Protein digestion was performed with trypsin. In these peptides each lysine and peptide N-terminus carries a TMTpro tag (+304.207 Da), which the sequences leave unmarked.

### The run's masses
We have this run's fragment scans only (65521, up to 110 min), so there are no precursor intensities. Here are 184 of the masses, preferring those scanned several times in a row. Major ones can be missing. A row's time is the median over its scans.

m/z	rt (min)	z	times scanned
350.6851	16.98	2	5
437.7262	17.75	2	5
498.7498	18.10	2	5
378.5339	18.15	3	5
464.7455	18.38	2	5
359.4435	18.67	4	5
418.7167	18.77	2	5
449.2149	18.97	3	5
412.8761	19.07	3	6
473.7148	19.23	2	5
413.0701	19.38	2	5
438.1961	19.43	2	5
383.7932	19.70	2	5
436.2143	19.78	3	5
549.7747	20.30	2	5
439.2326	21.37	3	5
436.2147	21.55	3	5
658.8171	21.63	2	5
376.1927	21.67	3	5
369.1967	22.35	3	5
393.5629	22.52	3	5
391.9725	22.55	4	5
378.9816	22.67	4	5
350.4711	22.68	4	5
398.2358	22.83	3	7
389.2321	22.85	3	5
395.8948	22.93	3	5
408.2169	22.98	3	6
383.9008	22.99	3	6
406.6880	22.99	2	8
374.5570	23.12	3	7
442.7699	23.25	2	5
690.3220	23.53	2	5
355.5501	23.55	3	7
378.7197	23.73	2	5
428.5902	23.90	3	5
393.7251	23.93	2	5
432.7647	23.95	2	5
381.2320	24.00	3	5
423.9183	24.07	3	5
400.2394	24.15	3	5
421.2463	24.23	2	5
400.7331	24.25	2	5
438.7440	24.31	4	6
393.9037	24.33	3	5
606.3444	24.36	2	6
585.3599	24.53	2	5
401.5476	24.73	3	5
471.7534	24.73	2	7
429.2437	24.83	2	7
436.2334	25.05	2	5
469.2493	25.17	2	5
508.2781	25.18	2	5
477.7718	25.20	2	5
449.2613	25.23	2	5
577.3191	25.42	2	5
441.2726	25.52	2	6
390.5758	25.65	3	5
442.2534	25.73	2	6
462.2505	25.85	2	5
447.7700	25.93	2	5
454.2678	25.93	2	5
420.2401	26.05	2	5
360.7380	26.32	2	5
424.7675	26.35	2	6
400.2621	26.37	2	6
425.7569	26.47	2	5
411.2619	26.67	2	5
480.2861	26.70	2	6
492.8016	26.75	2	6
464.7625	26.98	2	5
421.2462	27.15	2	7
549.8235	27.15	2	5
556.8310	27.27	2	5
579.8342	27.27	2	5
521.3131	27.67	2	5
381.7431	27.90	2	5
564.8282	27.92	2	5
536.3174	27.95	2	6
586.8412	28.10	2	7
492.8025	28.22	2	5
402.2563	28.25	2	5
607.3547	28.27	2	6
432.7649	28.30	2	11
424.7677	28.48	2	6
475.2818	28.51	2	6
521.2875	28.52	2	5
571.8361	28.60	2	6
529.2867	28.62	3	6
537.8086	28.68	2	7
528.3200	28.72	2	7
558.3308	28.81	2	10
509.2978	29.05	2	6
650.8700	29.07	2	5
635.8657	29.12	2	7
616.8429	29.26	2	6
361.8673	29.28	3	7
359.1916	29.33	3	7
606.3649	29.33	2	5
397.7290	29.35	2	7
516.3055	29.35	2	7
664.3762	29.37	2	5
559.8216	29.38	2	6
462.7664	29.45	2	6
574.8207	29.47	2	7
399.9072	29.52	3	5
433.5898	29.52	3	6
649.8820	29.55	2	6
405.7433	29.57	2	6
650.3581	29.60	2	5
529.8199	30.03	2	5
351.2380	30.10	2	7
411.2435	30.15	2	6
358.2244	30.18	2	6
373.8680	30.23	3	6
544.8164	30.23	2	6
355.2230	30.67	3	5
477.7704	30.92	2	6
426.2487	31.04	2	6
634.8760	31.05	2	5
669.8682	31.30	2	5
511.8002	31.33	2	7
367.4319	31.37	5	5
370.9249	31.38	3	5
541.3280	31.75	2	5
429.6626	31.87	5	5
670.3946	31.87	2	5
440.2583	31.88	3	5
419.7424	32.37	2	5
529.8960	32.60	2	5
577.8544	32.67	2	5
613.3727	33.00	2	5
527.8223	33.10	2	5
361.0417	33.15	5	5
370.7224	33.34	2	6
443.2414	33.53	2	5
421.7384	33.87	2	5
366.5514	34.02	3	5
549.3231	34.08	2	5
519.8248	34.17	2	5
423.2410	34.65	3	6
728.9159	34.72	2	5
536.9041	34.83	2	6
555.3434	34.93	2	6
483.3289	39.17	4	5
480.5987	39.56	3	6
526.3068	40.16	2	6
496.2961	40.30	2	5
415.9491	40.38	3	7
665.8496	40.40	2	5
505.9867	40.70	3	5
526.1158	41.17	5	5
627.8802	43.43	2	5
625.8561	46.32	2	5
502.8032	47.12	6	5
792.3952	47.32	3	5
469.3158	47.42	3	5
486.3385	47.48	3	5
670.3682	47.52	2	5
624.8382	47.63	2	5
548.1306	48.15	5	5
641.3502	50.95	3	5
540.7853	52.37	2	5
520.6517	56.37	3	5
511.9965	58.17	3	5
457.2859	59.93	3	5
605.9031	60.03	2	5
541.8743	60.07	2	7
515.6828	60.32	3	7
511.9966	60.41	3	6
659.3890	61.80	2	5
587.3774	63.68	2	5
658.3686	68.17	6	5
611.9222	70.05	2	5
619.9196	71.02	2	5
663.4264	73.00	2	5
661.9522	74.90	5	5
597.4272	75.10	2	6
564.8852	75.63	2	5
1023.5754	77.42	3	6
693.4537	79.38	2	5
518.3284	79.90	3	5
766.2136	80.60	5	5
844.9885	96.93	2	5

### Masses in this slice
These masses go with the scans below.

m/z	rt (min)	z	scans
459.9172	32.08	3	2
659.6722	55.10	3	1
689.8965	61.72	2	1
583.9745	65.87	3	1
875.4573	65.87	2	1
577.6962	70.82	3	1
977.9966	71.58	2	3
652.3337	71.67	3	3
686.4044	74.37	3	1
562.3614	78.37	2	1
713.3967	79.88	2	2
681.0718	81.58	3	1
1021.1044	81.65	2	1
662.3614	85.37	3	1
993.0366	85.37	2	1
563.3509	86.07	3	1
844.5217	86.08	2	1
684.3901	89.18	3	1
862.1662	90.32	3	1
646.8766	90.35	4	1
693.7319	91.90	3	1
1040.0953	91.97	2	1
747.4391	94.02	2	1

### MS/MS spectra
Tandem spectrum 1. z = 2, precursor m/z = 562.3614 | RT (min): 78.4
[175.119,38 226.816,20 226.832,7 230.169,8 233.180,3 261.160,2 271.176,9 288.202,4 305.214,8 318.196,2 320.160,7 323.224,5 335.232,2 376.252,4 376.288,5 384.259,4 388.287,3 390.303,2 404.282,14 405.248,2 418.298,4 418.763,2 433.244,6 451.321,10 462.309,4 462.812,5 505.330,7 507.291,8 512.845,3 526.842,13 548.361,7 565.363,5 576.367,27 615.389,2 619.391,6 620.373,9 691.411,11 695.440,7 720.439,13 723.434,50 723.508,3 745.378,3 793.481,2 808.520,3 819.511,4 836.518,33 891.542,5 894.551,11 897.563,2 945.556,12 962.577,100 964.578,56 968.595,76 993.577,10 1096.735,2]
Peak identities: 175.119: y1, 288.202: y2, 619.391: y5, 720.439: y6, 404.282: b1, 505.330: b2, 576.367: b3, 723.434: b4, 836.518: b5, 271.176: y2-NH3, 384.259: y3-NH3, 376.288: a1, 695.440: a4, 808.520: a5, 320.160: TAF internal, 433.244: TAFL internal, 305.214: intact tag
Ranking: {"VTAFLIR": 0.99}

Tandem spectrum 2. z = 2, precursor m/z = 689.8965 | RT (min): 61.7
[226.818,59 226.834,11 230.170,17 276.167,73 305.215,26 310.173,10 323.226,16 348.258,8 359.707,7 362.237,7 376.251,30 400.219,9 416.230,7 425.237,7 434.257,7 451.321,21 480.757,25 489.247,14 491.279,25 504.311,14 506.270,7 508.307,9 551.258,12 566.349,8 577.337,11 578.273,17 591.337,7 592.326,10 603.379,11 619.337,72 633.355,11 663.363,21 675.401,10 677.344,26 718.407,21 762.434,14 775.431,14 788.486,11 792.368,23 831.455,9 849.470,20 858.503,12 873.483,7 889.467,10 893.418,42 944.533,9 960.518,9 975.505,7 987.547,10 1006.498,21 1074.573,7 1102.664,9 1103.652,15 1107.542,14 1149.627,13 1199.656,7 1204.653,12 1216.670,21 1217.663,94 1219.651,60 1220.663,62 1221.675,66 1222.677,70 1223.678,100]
Peak identities: 858.503: y8, 987.547: y9, 592.326: b3, 663.363: b4, 762.434: b5, 849.470: b6, 400.219: y3-NH3, 831.455: b6-H2O, 944.533: b7-H2O, 305.215: intact tag
Ranking: {"SEAAVSILER": 0.90}

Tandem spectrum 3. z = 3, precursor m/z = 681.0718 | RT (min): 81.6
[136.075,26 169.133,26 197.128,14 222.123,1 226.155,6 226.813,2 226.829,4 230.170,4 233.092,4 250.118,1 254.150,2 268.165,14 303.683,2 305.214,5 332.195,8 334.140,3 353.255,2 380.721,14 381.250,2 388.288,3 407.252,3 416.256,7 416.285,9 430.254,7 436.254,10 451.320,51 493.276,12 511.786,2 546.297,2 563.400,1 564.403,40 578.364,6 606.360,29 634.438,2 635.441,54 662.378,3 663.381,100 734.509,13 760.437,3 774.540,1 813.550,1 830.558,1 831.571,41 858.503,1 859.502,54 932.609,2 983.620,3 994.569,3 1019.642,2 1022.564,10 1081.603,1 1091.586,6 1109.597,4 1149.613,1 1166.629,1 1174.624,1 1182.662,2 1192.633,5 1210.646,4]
Peak identities: 451.320: y1, 564.403: y2, 635.441: y3, 734.509: y4, 416.285: y5++, 932.609: y6, 1019.642: y7, 436.254: b1, 493.276: b2, 606.360: b3, 663.381: b4, 760.437: b5, 859.502: b6, 1022.564: b7, 1109.597: b8, 1210.646: b9, 1091.586: b8-H2O, 1192.633: b9-H2O, 578.364: a3, 994.569: a7, 1081.603: a8, 169.133: PV-CO internal, 197.128: PV internal, 254.150: GPV internal, 268.165: LGP internal, 381.250: PVAL internal, 136.075: Imm-Y, 305.214: intact tag
Ranking: {"MGLGPVYSTPVALK": 0.99}

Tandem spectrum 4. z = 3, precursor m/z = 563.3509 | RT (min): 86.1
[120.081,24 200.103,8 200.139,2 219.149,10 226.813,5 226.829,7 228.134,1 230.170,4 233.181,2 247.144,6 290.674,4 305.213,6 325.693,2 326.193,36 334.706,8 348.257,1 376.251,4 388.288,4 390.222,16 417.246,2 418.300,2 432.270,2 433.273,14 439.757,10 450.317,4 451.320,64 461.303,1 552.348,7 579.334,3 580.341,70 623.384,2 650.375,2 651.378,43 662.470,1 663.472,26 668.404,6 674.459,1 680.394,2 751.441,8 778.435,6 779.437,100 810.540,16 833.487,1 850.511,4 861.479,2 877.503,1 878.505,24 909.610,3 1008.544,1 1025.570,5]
Peak identities: 451.320: y1, 663.472: y3, 810.540: y4, 909.610: y5, 376.251: b1, 433.273: b2, 580.341: b3, 651.378: b4, 779.437: b5, 878.505: b6, 1025.570: b7, 861.479: b6-NH3, 1008.544: b7-NH3, 348.257: a1, 552.348: a3, 623.384: a4, 751.441: a5, 850.511: a6, 200.103: AQ internal, 200.139: QV-CO internal, 219.149: VF-CO internal, 228.134: QV internal, 247.144: VF internal, 120.081: Imm-F, 305.213: intact tag
Ranking: {"AGFAQVFVLK": 0.99}

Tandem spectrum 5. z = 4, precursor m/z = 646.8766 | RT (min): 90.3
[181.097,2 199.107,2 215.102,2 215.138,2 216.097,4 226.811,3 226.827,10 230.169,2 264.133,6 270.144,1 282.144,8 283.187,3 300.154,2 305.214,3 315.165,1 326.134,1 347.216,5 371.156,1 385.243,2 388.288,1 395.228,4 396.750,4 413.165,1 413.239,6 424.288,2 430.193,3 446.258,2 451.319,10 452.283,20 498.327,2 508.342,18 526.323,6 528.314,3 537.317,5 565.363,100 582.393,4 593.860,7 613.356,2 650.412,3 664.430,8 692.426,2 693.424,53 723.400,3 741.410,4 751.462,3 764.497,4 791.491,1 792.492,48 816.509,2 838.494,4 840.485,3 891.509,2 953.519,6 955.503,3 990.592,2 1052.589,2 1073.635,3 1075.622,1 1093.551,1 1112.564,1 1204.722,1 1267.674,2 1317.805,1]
Peak identities: 451.319: y1, 508.342: y2, 283.187: y3++, 664.430: y4, 751.462: y5, 838.494: y6, 953.519: y7, 1052.589: y8, 1267.674: y10, 452.283: b1, 565.363: b2, 693.424: b3, 792.492: b4, 990.592: b6, 1204.722: b8, 1317.805: b9, 1073.635: b7-H2O, 424.288: a1, 764.497: a4, 181.097: PT-H2O internal, 199.107: PT internal, 215.102: VD internal, 215.138: TL internal, 216.097: SQ internal, 282.144: PTT-H2O internal, 300.154: PTT internal, 315.165: SQV internal, 413.239: PTTL internal, 430.193: SQVD internal, 526.323: PTTLL internal, 613.356: PTTLLS internal, 305.214: intact tag
Ranking: {"FIQVPTTLLSQVDSSVGGK": 0.99}

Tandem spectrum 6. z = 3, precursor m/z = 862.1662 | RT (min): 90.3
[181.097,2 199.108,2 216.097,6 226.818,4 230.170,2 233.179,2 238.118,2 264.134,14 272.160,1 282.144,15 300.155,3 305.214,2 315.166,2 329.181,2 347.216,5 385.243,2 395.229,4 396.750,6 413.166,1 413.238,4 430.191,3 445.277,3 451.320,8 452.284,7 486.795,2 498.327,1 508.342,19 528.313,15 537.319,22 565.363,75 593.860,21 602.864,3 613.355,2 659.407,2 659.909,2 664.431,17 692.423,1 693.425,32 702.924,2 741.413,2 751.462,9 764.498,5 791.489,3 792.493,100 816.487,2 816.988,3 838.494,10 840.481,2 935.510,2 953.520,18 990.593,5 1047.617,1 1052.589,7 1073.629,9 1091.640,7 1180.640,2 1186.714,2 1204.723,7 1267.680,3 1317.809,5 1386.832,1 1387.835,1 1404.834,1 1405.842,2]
Same neutral mass as scan 5, at another charge and at about the same time. Recurring here: that scan's y1, y2, y4, y5, y6, y7, y8 and y10.
Peak identities: 451.320: y1, 508.342: y2, 664.431: y4, 751.462: y5, 838.494: y6, 953.520: y7, 1052.589: y8, 1180.640: y9, 1267.680: y10, 452.284: b1, 565.363: b2, 693.425: b3, 792.493: b4, 990.593: b6, 1091.640: b7, 1204.723: b8, 1317.809: b9, 1404.834: b10, 935.510: y7-H2O, 1073.629: b7-H2O, 1186.714: b8-H2O, 1386.832: b10-H2O, 764.498: a4, 181.097: PT-H2O internal, 199.108: PT internal, 216.097: SQ internal, 282.144: PTT-H2O internal, 300.155: PTT internal, 315.166: SQV internal, 329.181: LSQ internal, 413.238: PTTL internal, 430.191: SQVD internal, 613.355: PTTLLS internal, 305.214: intact tag, 1387.835: b10-H2O isotope, 1405.842: b10 isotope
Ranking: {"FIQVPTTLLSQVDSSVGGK": 0.99}

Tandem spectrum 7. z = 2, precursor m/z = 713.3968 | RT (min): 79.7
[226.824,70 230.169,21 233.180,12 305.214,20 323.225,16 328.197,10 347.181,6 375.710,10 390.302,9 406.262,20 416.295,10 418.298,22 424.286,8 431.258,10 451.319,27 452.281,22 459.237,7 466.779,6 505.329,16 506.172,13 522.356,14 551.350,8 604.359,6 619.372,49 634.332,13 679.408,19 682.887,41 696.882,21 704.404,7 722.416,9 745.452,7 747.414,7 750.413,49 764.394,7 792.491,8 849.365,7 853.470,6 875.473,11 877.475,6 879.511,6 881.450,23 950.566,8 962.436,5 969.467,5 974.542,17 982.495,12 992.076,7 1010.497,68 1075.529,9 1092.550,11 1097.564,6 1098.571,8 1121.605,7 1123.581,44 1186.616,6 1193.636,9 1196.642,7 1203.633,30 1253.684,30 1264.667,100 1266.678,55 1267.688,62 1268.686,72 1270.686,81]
Peak identities: none made
Ranking: unknown

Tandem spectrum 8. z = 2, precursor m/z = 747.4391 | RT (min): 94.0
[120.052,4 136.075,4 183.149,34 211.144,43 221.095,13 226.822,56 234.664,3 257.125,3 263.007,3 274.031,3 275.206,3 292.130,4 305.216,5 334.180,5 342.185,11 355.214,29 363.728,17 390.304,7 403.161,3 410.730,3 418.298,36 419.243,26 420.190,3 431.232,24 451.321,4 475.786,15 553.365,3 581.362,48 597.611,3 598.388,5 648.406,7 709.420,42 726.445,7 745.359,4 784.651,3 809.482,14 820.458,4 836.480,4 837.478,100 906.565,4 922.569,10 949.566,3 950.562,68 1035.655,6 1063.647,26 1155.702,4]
Peak identities: 221.095: y2, 334.180: y3, 431.232: y4, 418.298: b1, 581.362: b2, 709.420: b3, 837.478: b4, 950.562: b5, 1063.647: b6, 820.458: b4-NH3, 390.304: a1, 553.365: a2, 809.482: a4, 922.569: a5, 1035.655: a6, 183.149: LP-CO internal, 211.144: LP internal, 257.125: QQ internal, 292.130: YQ internal, 342.185: PLM internal, 420.190: YQQ internal, 136.075: Imm-Y, 305.216: intact tag
Ranking: {"LYQQLLPLMA": 0.99}

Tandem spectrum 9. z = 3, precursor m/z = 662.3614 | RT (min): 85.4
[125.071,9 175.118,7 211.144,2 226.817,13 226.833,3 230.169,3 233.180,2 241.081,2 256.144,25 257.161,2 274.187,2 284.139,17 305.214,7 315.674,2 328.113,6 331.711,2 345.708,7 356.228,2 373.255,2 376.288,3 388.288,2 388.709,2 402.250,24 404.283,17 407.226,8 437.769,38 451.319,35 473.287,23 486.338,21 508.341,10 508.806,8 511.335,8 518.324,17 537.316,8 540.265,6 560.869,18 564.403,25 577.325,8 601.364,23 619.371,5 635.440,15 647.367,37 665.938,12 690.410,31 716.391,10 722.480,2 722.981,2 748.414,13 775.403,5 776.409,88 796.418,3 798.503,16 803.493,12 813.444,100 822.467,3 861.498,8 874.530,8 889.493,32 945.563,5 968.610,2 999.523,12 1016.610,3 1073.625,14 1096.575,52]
Peak identities: 175.118: y1, 274.187: y2, 373.255: y3, 486.338: y4, 601.364: y5, 716.391: y6, 813.444: y7, 407.226: y7++, 999.523: y8, 1096.575: y9, 404.283: b1, 518.324: b2, 647.367: b3, 776.409: b4, 889.493: b5, 257.161: y2-NH3, 356.228: y3-NH3, 796.418: y7-NH3, 376.288: a1, 619.371: a3, 748.414: a4, 861.498: a5, 211.144: LP internal, 256.144: PW-CO internal, 284.139: PW internal, 328.113: PDD internal, 540.265: PDDLV internal, 305.214: intact tag
Ranking: {"VNEELPWPDDLVVR": 0.99}
Probably mixed in: QSGILAAAGIYALK/3 at m/z 662.08, with 451.319: y1, 564.403: y2, 577.325: b3, 635.440: y3, 690.410: b4, 798.503: y4, 803.493: b5, 874.530: b6, 945.563: b7, 968.610: y6, 1073.625: b9

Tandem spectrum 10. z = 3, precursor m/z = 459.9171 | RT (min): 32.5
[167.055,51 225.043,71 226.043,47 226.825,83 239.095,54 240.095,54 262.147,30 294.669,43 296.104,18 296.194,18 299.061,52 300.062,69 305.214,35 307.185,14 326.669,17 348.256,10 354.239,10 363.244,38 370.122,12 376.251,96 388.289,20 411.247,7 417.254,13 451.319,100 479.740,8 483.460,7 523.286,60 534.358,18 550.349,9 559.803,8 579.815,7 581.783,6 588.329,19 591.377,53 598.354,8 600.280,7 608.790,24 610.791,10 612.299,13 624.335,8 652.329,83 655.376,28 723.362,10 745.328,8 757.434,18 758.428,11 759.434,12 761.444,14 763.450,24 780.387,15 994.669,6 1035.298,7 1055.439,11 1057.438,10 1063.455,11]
Peak identities: 451.319: y1, 598.354: y2, 655.376: y3, 376.251: b1, 523.286: b2, 652.329: b3, 723.362: b4, 780.387: b5, 534.358: y2-CH4SO, 591.377: y3-CH4SO, 588.329: b3-CH4SO, 348.256: a1, 624.335: a3, 305.214: intact tag
Ranking: {"AM[Oxidation]EAGM[Oxidation]K": 0.99}

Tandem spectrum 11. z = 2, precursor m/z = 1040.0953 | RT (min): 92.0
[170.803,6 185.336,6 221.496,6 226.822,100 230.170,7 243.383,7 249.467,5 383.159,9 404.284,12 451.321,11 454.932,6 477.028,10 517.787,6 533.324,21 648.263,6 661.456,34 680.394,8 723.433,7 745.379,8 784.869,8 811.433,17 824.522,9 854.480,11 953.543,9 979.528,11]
Peak identities: 451.321: y1, 661.456: y3, 824.522: y4, 533.324: b2, 680.394: b3, 811.433: b4, 979.528: b6
Ranking: {"LDFMPALYYPIK": 0.60, "LDFMPALYYPLK": 0.35}

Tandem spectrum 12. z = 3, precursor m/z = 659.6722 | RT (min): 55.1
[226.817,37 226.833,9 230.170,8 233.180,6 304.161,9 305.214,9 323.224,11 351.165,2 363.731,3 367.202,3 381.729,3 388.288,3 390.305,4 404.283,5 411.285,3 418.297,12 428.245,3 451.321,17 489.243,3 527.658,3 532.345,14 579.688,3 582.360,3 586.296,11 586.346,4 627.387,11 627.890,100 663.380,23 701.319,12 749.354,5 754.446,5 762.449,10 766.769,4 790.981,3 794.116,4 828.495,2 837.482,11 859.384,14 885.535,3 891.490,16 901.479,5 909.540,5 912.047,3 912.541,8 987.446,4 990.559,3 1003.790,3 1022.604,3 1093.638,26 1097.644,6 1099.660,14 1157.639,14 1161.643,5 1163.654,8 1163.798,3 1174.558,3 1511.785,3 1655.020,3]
Peak identities: 304.161: y2, 701.319: y6, 351.165: y6++, 859.384: y8, 987.446: y9, 404.283: b1, 532.345: b2, 663.380: b3, 762.449: b4, 891.490: b5, 990.559: b6, 1157.639: b8-H2O, 305.214: intact tag
Ranking: {"VQMVEVQGTPANDER": 0.99}

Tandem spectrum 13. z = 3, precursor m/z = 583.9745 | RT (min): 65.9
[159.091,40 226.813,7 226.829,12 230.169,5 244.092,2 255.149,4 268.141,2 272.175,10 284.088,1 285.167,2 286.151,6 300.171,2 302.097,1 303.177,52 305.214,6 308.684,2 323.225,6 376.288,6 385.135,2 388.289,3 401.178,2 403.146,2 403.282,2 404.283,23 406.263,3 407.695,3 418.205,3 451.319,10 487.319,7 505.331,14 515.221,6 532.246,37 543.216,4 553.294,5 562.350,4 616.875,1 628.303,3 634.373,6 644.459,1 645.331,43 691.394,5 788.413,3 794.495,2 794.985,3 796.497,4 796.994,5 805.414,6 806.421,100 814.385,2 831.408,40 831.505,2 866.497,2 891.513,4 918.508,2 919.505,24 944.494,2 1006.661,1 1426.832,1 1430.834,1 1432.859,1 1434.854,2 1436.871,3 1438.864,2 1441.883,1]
Peak identities: 303.177: y2, 418.205: y3, 532.246: y4, 645.331: y5, 831.408: y6, 944.494: y7, 404.283: b1, 505.331: b2, 634.373: b3, 691.394: b4, 806.421: b5, 919.505: b6, 285.167: y2-H2O, 286.151: y2-NH3, 401.178: y3-NH3, 515.221: y4-NH3, 628.303: y5-NH3, 814.385: y6-NH3, 407.695: y6-NH3++, 487.319: b2-H2O, 788.413: b5-H2O, 376.288: a1, 891.513: a6, 244.092: DQ internal, 272.175: IW-CO internal, 284.088: EGD-H2O internal, 300.171: IW internal, 302.097: EGD internal, 403.146: TEGD internal, 159.091: Imm-W, 305.214: intact tag
Ranking: {"VTEGDIWINDQR": 0.99}

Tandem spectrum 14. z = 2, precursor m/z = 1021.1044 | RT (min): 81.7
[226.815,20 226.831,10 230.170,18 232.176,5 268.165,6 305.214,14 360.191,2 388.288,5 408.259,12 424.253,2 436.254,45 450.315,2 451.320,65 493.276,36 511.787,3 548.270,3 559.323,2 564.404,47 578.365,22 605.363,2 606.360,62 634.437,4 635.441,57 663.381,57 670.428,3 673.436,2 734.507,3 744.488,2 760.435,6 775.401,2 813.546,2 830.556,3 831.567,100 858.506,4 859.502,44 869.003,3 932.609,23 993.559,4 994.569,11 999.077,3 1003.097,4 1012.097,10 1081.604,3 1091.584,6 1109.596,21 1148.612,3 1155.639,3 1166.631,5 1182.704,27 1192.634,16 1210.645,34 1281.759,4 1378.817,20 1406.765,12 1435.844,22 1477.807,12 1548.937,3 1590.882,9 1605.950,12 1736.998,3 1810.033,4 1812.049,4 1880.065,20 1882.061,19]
The same neutral mass as scan 3, at another charge and at about the same time. The peaks in common include scan 3's b6, b8, b9, y1, y2, y3, y4 and y6.
Peak identities: 451.320: y1, 564.404: y2, 635.441: y3, 734.507: y4, 831.567: y5, 932.609: y6, 1182.704: y8, 1378.817: y10, 1435.844: y11, 1548.937: y12, 1605.950: y13, 436.254: b1, 493.276: b2, 606.360: b3, 663.381: b4, 760.435: b5, 859.502: b6, 1109.596: b8, 1210.645: b9, 1406.765: b11, 1477.807: b12, 1590.882: b13, 1091.584: b8-H2O, 1192.634: b9-H2O, 408.259: a1, 578.365: a3, 1081.604: a8, 1012.097: precursor-H2O++, 268.165: LGP internal, 360.191: PVY internal, 548.270: PVYST internal, 305.214: intact tag
Ranking: {"MGLGPVYSTPVALK": 0.99}

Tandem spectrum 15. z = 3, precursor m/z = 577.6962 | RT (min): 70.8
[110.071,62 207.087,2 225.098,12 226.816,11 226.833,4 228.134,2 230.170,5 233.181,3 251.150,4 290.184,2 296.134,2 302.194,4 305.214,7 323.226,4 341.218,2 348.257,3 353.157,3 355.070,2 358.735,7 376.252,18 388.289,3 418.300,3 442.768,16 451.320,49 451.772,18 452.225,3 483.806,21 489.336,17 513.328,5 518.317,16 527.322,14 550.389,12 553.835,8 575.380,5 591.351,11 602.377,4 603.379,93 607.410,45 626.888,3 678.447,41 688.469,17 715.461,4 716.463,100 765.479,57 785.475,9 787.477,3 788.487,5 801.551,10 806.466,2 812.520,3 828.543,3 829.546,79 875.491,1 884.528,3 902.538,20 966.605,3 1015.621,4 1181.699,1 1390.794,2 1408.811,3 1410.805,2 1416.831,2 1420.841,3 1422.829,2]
Peak identities: 451.320: y1, 550.389: y2, 607.410: y3, 678.447: y4, 765.479: y5, 902.538: y6, 451.772: y6++, 1015.621: y7, 376.252: b1, 489.336: b2, 603.379: b3, 716.463: b4, 829.546: b5, 966.605: b6, 483.806: b6++, 527.322: b7++, 1181.699: b9, 591.351: b9++, 884.528: y6-H2O, 442.768: y6-H2O++, 812.520: b5-NH3, 518.317: b7-H2O++, 553.835: b8-H2O++, 348.257: a1, 575.380: a3, 688.469: a4, 801.551: a5, 207.087: HS-H2O internal, 225.098: HS internal, 228.134: LN internal, 251.150: LH internal, 296.134: HSA internal, 341.218: LNL internal, 353.157: HSAG internal, 110.071: Imm-H, 305.214: intact tag
Ranking: {"ALNLLHSAGVK": 0.99}

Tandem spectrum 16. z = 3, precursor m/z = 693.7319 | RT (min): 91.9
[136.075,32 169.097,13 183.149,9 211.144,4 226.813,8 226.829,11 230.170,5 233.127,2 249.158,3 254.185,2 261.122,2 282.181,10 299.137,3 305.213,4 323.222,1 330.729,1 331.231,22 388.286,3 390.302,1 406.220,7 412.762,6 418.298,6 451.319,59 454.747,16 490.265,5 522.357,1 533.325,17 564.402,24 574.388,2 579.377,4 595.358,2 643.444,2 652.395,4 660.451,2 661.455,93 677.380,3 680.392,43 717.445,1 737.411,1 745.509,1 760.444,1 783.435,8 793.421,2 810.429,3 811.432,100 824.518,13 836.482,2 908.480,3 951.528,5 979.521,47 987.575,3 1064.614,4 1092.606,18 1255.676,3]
Peak identities: 451.319: y1, 564.402: y2, 661.455: y3, 331.231: y3++, 824.518: y4, 412.762: y4++, 987.575: y5, 418.298: b1, 533.325: b2, 680.392: b3, 811.432: b4, 908.480: b5, 979.521: b6, 1092.606: b7, 1255.676: b8, 643.444: y3-H2O, 793.421: b4-H2O, 390.302: a1, 652.395: a3, 783.435: a4, 951.528: a6, 1064.614: a7, 169.097: PA internal, 183.149: PI-CO internal, 211.144: PI internal, 233.127: YP-CO internal, 261.122: YP internal, 282.181: PAL internal, 136.075: Imm-Y, 305.213: intact tag
Ranking: {"LDFMPALYYPIK": 0.60, "LDFMPALYYPLK": 0.35}

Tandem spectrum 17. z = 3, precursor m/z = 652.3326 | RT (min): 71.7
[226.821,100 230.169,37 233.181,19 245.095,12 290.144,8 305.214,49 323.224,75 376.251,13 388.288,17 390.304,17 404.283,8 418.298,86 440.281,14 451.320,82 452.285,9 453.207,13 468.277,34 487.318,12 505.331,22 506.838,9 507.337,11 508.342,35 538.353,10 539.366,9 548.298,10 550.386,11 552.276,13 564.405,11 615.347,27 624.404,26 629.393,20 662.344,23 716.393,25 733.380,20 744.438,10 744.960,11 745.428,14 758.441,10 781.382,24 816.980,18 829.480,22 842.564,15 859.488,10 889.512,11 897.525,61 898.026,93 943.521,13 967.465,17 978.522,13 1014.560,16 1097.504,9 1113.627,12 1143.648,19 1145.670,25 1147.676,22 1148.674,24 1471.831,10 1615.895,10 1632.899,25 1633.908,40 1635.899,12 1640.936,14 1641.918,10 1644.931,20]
Peak identities: 290.144: y2, 453.207: y3, 552.276: y4, 781.382: y6, 967.465: y7, 418.298: b1, 629.393: b3, 758.441: b4, 859.488: b5, 390.304: a1, 305.214: intact tag
Ranking: {"LPNETEWTQVYDR": 0.90}

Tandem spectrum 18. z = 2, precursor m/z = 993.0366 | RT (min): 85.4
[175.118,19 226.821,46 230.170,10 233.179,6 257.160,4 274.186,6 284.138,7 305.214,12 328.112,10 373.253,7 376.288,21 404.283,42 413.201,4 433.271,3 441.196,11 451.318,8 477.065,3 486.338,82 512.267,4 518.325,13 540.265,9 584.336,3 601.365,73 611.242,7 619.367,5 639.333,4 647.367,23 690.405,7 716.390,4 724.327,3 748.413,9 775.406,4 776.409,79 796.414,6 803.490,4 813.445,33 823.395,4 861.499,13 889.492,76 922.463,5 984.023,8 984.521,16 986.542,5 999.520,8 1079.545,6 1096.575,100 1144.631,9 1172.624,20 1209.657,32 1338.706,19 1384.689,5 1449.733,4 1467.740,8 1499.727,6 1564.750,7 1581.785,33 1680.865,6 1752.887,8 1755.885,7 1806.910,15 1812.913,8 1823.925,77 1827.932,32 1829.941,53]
The same neutral mass as scan 9, in a different charge state and at about the same time. Recurring here: scan 9's y2, y3, y4, y5, y6, y7, y8 and y9.
Peak identities: 175.118: y1, 274.186: y2, 373.253: y3, 486.338: y4, 601.365: y5, 716.390: y6, 813.445: y7, 999.520: y8, 1096.575: y9, 1209.657: y10, 1338.706: y11, 1467.740: y12, 1581.785: y13, 404.283: b1, 518.325: b2, 647.367: b3, 776.409: b4, 889.492: b5, 986.542: b6, 1172.624: b7, 1384.689: b9, 1499.727: b10, 257.160: y2-NH3, 584.336: y5-NH3, 796.414: y7-NH3, 1079.545: y9-NH3, 1449.733: y12-H2O, 1564.750: y13-NH3, 376.288: a1, 619.367: a3, 748.413: a4, 861.499: a5, 1144.631: a7, 984.023: precursor-H2O++, 984.521: precursor-NH3++, 284.138: PW internal, 328.112: PDD internal, 441.196: PDDL internal, 540.265: PDDLV internal, 611.242: PWPDD internal, 639.333: PDDLVV internal, 724.327: PWPDDL internal, 305.214: intact tag
Ranking: {"VNEELPWPDDLVVR": 0.99}

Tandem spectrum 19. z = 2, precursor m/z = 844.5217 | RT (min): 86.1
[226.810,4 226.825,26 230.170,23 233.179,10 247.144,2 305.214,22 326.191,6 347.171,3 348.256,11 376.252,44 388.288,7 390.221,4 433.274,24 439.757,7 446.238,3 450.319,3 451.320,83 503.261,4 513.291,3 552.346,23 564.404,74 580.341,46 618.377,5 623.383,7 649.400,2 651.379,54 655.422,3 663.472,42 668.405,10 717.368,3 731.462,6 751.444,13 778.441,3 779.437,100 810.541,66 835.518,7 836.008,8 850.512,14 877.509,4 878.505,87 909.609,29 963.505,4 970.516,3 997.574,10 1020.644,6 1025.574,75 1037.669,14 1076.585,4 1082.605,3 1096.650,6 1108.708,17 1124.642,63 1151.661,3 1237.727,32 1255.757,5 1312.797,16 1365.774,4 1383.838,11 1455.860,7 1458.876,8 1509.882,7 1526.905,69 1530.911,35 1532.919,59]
Same neutral mass as scan 4, at another charge and at about the same time. Shared peaks include that scan's b4, b5, b6, b7, y1, y3, y4 and y5.
Peak identities: 451.320: y1, 564.404: y2, 663.472: y3, 810.541: y4, 909.609: y5, 1037.669: y6, 1108.708: y7, 1312.797: y9, 376.252: b1, 433.274: b2, 580.341: b3, 651.379: b4, 779.437: b5, 878.505: b6, 1025.574: b7, 1124.642: b8, 1237.727: b9, 1020.644: y6-NH3, 348.256: a1, 552.346: a3, 623.383: a4, 751.444: a5, 850.512: a6, 997.574: a7, 1096.650: a8, 835.518: precursor-H2O++, 836.008: precursor-NH3++, 247.144: VF internal, 347.171: FAQ internal, 446.238: FAQV internal, 305.214: intact tag
Ranking: {"AGFAQVFVLK": 0.99}

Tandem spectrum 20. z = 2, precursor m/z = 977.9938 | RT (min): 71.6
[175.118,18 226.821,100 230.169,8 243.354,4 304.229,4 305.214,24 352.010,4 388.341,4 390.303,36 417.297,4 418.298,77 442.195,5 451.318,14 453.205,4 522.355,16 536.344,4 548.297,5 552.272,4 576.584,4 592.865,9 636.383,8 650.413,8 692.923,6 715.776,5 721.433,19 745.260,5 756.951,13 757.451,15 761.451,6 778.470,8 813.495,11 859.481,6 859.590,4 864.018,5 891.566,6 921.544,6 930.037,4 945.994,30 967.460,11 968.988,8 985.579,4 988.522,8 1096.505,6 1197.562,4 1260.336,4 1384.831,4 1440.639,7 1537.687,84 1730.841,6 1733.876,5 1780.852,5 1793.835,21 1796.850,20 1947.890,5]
Same neutral mass as scan 17, at another charge and at about the same time. The peaks in common include that scan's b1, b5, y3, y4 and y7.
Peak identities: 175.118: y1, 453.205: y3, 552.272: y4, 967.460: y7, 1096.505: y8, 1197.562: y9, 1440.639: y11, 1537.687: y12, 418.298: b1, 859.481: b5, 988.522: b6, 1780.852: b12, 390.303: a1, 968.988: precursor-H2O++, 442.195: PNET internal, 305.214: intact tag
Ranking: {"LPNETEWTQVYDR": 0.99}

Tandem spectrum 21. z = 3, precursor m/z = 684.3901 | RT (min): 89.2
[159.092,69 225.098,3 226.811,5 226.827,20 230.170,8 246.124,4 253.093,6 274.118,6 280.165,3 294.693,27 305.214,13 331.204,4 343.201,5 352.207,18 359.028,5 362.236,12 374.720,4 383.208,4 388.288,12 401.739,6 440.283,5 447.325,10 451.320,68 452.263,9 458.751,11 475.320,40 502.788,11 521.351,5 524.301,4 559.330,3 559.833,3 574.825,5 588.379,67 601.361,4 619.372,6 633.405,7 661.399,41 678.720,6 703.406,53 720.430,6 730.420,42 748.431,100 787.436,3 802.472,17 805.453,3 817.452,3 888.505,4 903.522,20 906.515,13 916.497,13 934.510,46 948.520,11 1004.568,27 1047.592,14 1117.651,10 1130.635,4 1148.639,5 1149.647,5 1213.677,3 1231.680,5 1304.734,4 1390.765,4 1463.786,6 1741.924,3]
Peak identities: 451.320: y1, 588.379: y2, 294.693: y2++, 703.406: y3, 352.207: y3++, 802.472: y4, 401.739: y4++, 903.522: y5, 452.263: y5++, 1004.568: y6, 502.788: y6++, 1117.651: y7, 559.330: y7++, 1390.765: y9, 362.236: b1, 475.320: b2, 661.399: b3, 748.431: b4, 934.510: b5, 1047.592: b6, 1148.639: b7, 1463.786: b10, 343.201: y3-H2O++, 730.420: b4-H2O, 916.497: b5-H2O, 1130.635: b7-H2O, 1231.680: b8-H2O, 447.325: a2, 633.405: a3, 906.515: a5, 678.720: precursor-NH3+++, 225.098: DH-CO internal, 246.124: WS-CO internal, 253.093: DH internal, 274.118: WS internal, 159.092: Imm-W, 305.214: intact tag, 559.833: y7++ isotope, 1149.647: b7 isotope
Ranking: {"GIWSWLTTVDHK": 0.65, "GLWSWLTTVDHK": 0.35}

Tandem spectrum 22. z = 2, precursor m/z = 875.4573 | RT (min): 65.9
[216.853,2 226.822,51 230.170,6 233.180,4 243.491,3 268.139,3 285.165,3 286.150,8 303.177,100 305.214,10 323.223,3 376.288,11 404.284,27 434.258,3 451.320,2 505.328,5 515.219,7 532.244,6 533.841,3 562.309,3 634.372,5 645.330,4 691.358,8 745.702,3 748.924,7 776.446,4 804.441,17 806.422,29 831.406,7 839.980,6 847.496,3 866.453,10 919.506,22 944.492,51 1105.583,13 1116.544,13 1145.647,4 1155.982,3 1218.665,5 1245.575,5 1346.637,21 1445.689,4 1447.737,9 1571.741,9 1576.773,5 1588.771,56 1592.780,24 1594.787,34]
The same neutral mass as scan 13, at another charge and at about the same time. The peaks in common include that scan's b3, b5, b6, y2, y4, y5, y6 and y7.
Peak identities: 303.177: y2, 532.244: y4, 645.330: y5, 831.406: y6, 944.492: y7, 1116.544: y9, 1245.575: y10, 1346.637: y11, 404.284: b1, 505.328: b2, 634.372: b3, 806.422: b5, 919.506: b6, 1105.583: b7, 1218.665: b8, 1447.737: b10, 285.165: y2-H2O, 286.150: y2-NH3, 515.219: y4-NH3, 376.288: a1, 866.453: precursor-H2O++, 305.214: intact tag
Ranking: {"VTEGDIWINDQR": 0.99}

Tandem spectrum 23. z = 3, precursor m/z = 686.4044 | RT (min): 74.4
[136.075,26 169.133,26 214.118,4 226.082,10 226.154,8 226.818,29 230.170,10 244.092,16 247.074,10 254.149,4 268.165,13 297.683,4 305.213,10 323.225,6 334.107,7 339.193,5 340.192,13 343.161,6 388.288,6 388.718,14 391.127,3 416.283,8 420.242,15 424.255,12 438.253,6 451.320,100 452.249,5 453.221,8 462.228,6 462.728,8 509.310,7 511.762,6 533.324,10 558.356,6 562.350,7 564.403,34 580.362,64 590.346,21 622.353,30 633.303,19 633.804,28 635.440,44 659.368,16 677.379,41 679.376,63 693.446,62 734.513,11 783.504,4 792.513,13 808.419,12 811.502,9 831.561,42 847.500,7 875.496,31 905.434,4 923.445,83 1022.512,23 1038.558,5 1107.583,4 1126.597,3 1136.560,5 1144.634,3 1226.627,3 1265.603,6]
Compared with scan 14, the neutral mass is about 16.00 Da heavier. The peaks in common include scan 14's y1, y2, y3, y4 and y5. Moved by the same mass: that scan's b1 to 452.249, b3 to 622.353, b4 to 679.376, b6 to 875.496.
Peak identities: 451.320: y1, 564.403: y2, 635.440: y3, 734.513: y4, 831.561: y5, 416.283: y5++, 452.249: b1, 622.353: b3, 679.376: b4, 875.496: b6, 1038.558: b7, 558.356: b3-CH4SO, 811.502: b6-CH4SO, 1107.583: b8-H2O, 424.255: a1, 847.500: a6, 254.149: GPV internal, 268.165: LGP internal, 136.075: Imm-Y, 305.213: intact tag
Ranking: {"M[Oxidation]GLGPVYSTPVALK": 0.99}
Probably mixed in: DLGSMDVNEVIEK/3 at m/z 686.37, with 533.324: b2, 580.362: y2, 590.346: b3, 677.379: b4, 693.446: y3, 792.513: y4, 808.419: b5, 923.445: b6, 1022.512: b7, 1136.560: b8, 1265.603: b9

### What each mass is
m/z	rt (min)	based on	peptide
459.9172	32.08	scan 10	AM[Oxidation]EAGM[Oxidation]K
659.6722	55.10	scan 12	VQMVEVQGTPANDER
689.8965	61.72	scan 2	SEAAVSILER
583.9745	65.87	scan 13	VTEGDIWINDQR
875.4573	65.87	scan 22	VTEGDIWINDQR
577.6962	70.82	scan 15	ALNLLHSAGVK
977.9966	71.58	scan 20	LPNETEWTQVYDR
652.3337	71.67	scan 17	LPNETEWTQVYDR
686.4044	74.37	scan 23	M[Oxidation]GLGPVYSTPVALK
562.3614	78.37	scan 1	VTAFLIR
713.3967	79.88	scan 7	unassigned
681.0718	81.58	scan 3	MGLGPVYSTPVALK
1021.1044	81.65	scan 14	MGLGPVYSTPVALK
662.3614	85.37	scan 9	VNEELPWPDDLVVR
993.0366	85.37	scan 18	VNEELPWPDDLVVR
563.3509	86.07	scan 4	AGFAQVFVLK
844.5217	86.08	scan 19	AGFAQVFVLK
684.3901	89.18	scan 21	GIWSWLTTVDHK (I or L uncertain)
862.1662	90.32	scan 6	FIQVPTTLLSQVDSSVGGK
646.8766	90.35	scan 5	FIQVPTTLLSQVDSSVGGK
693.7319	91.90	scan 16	LDFMPALYYPIK (I or L uncertain)
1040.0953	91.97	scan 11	LDFMPALYYPIK (I or L uncertain)
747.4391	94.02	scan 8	LYQQLLPLMA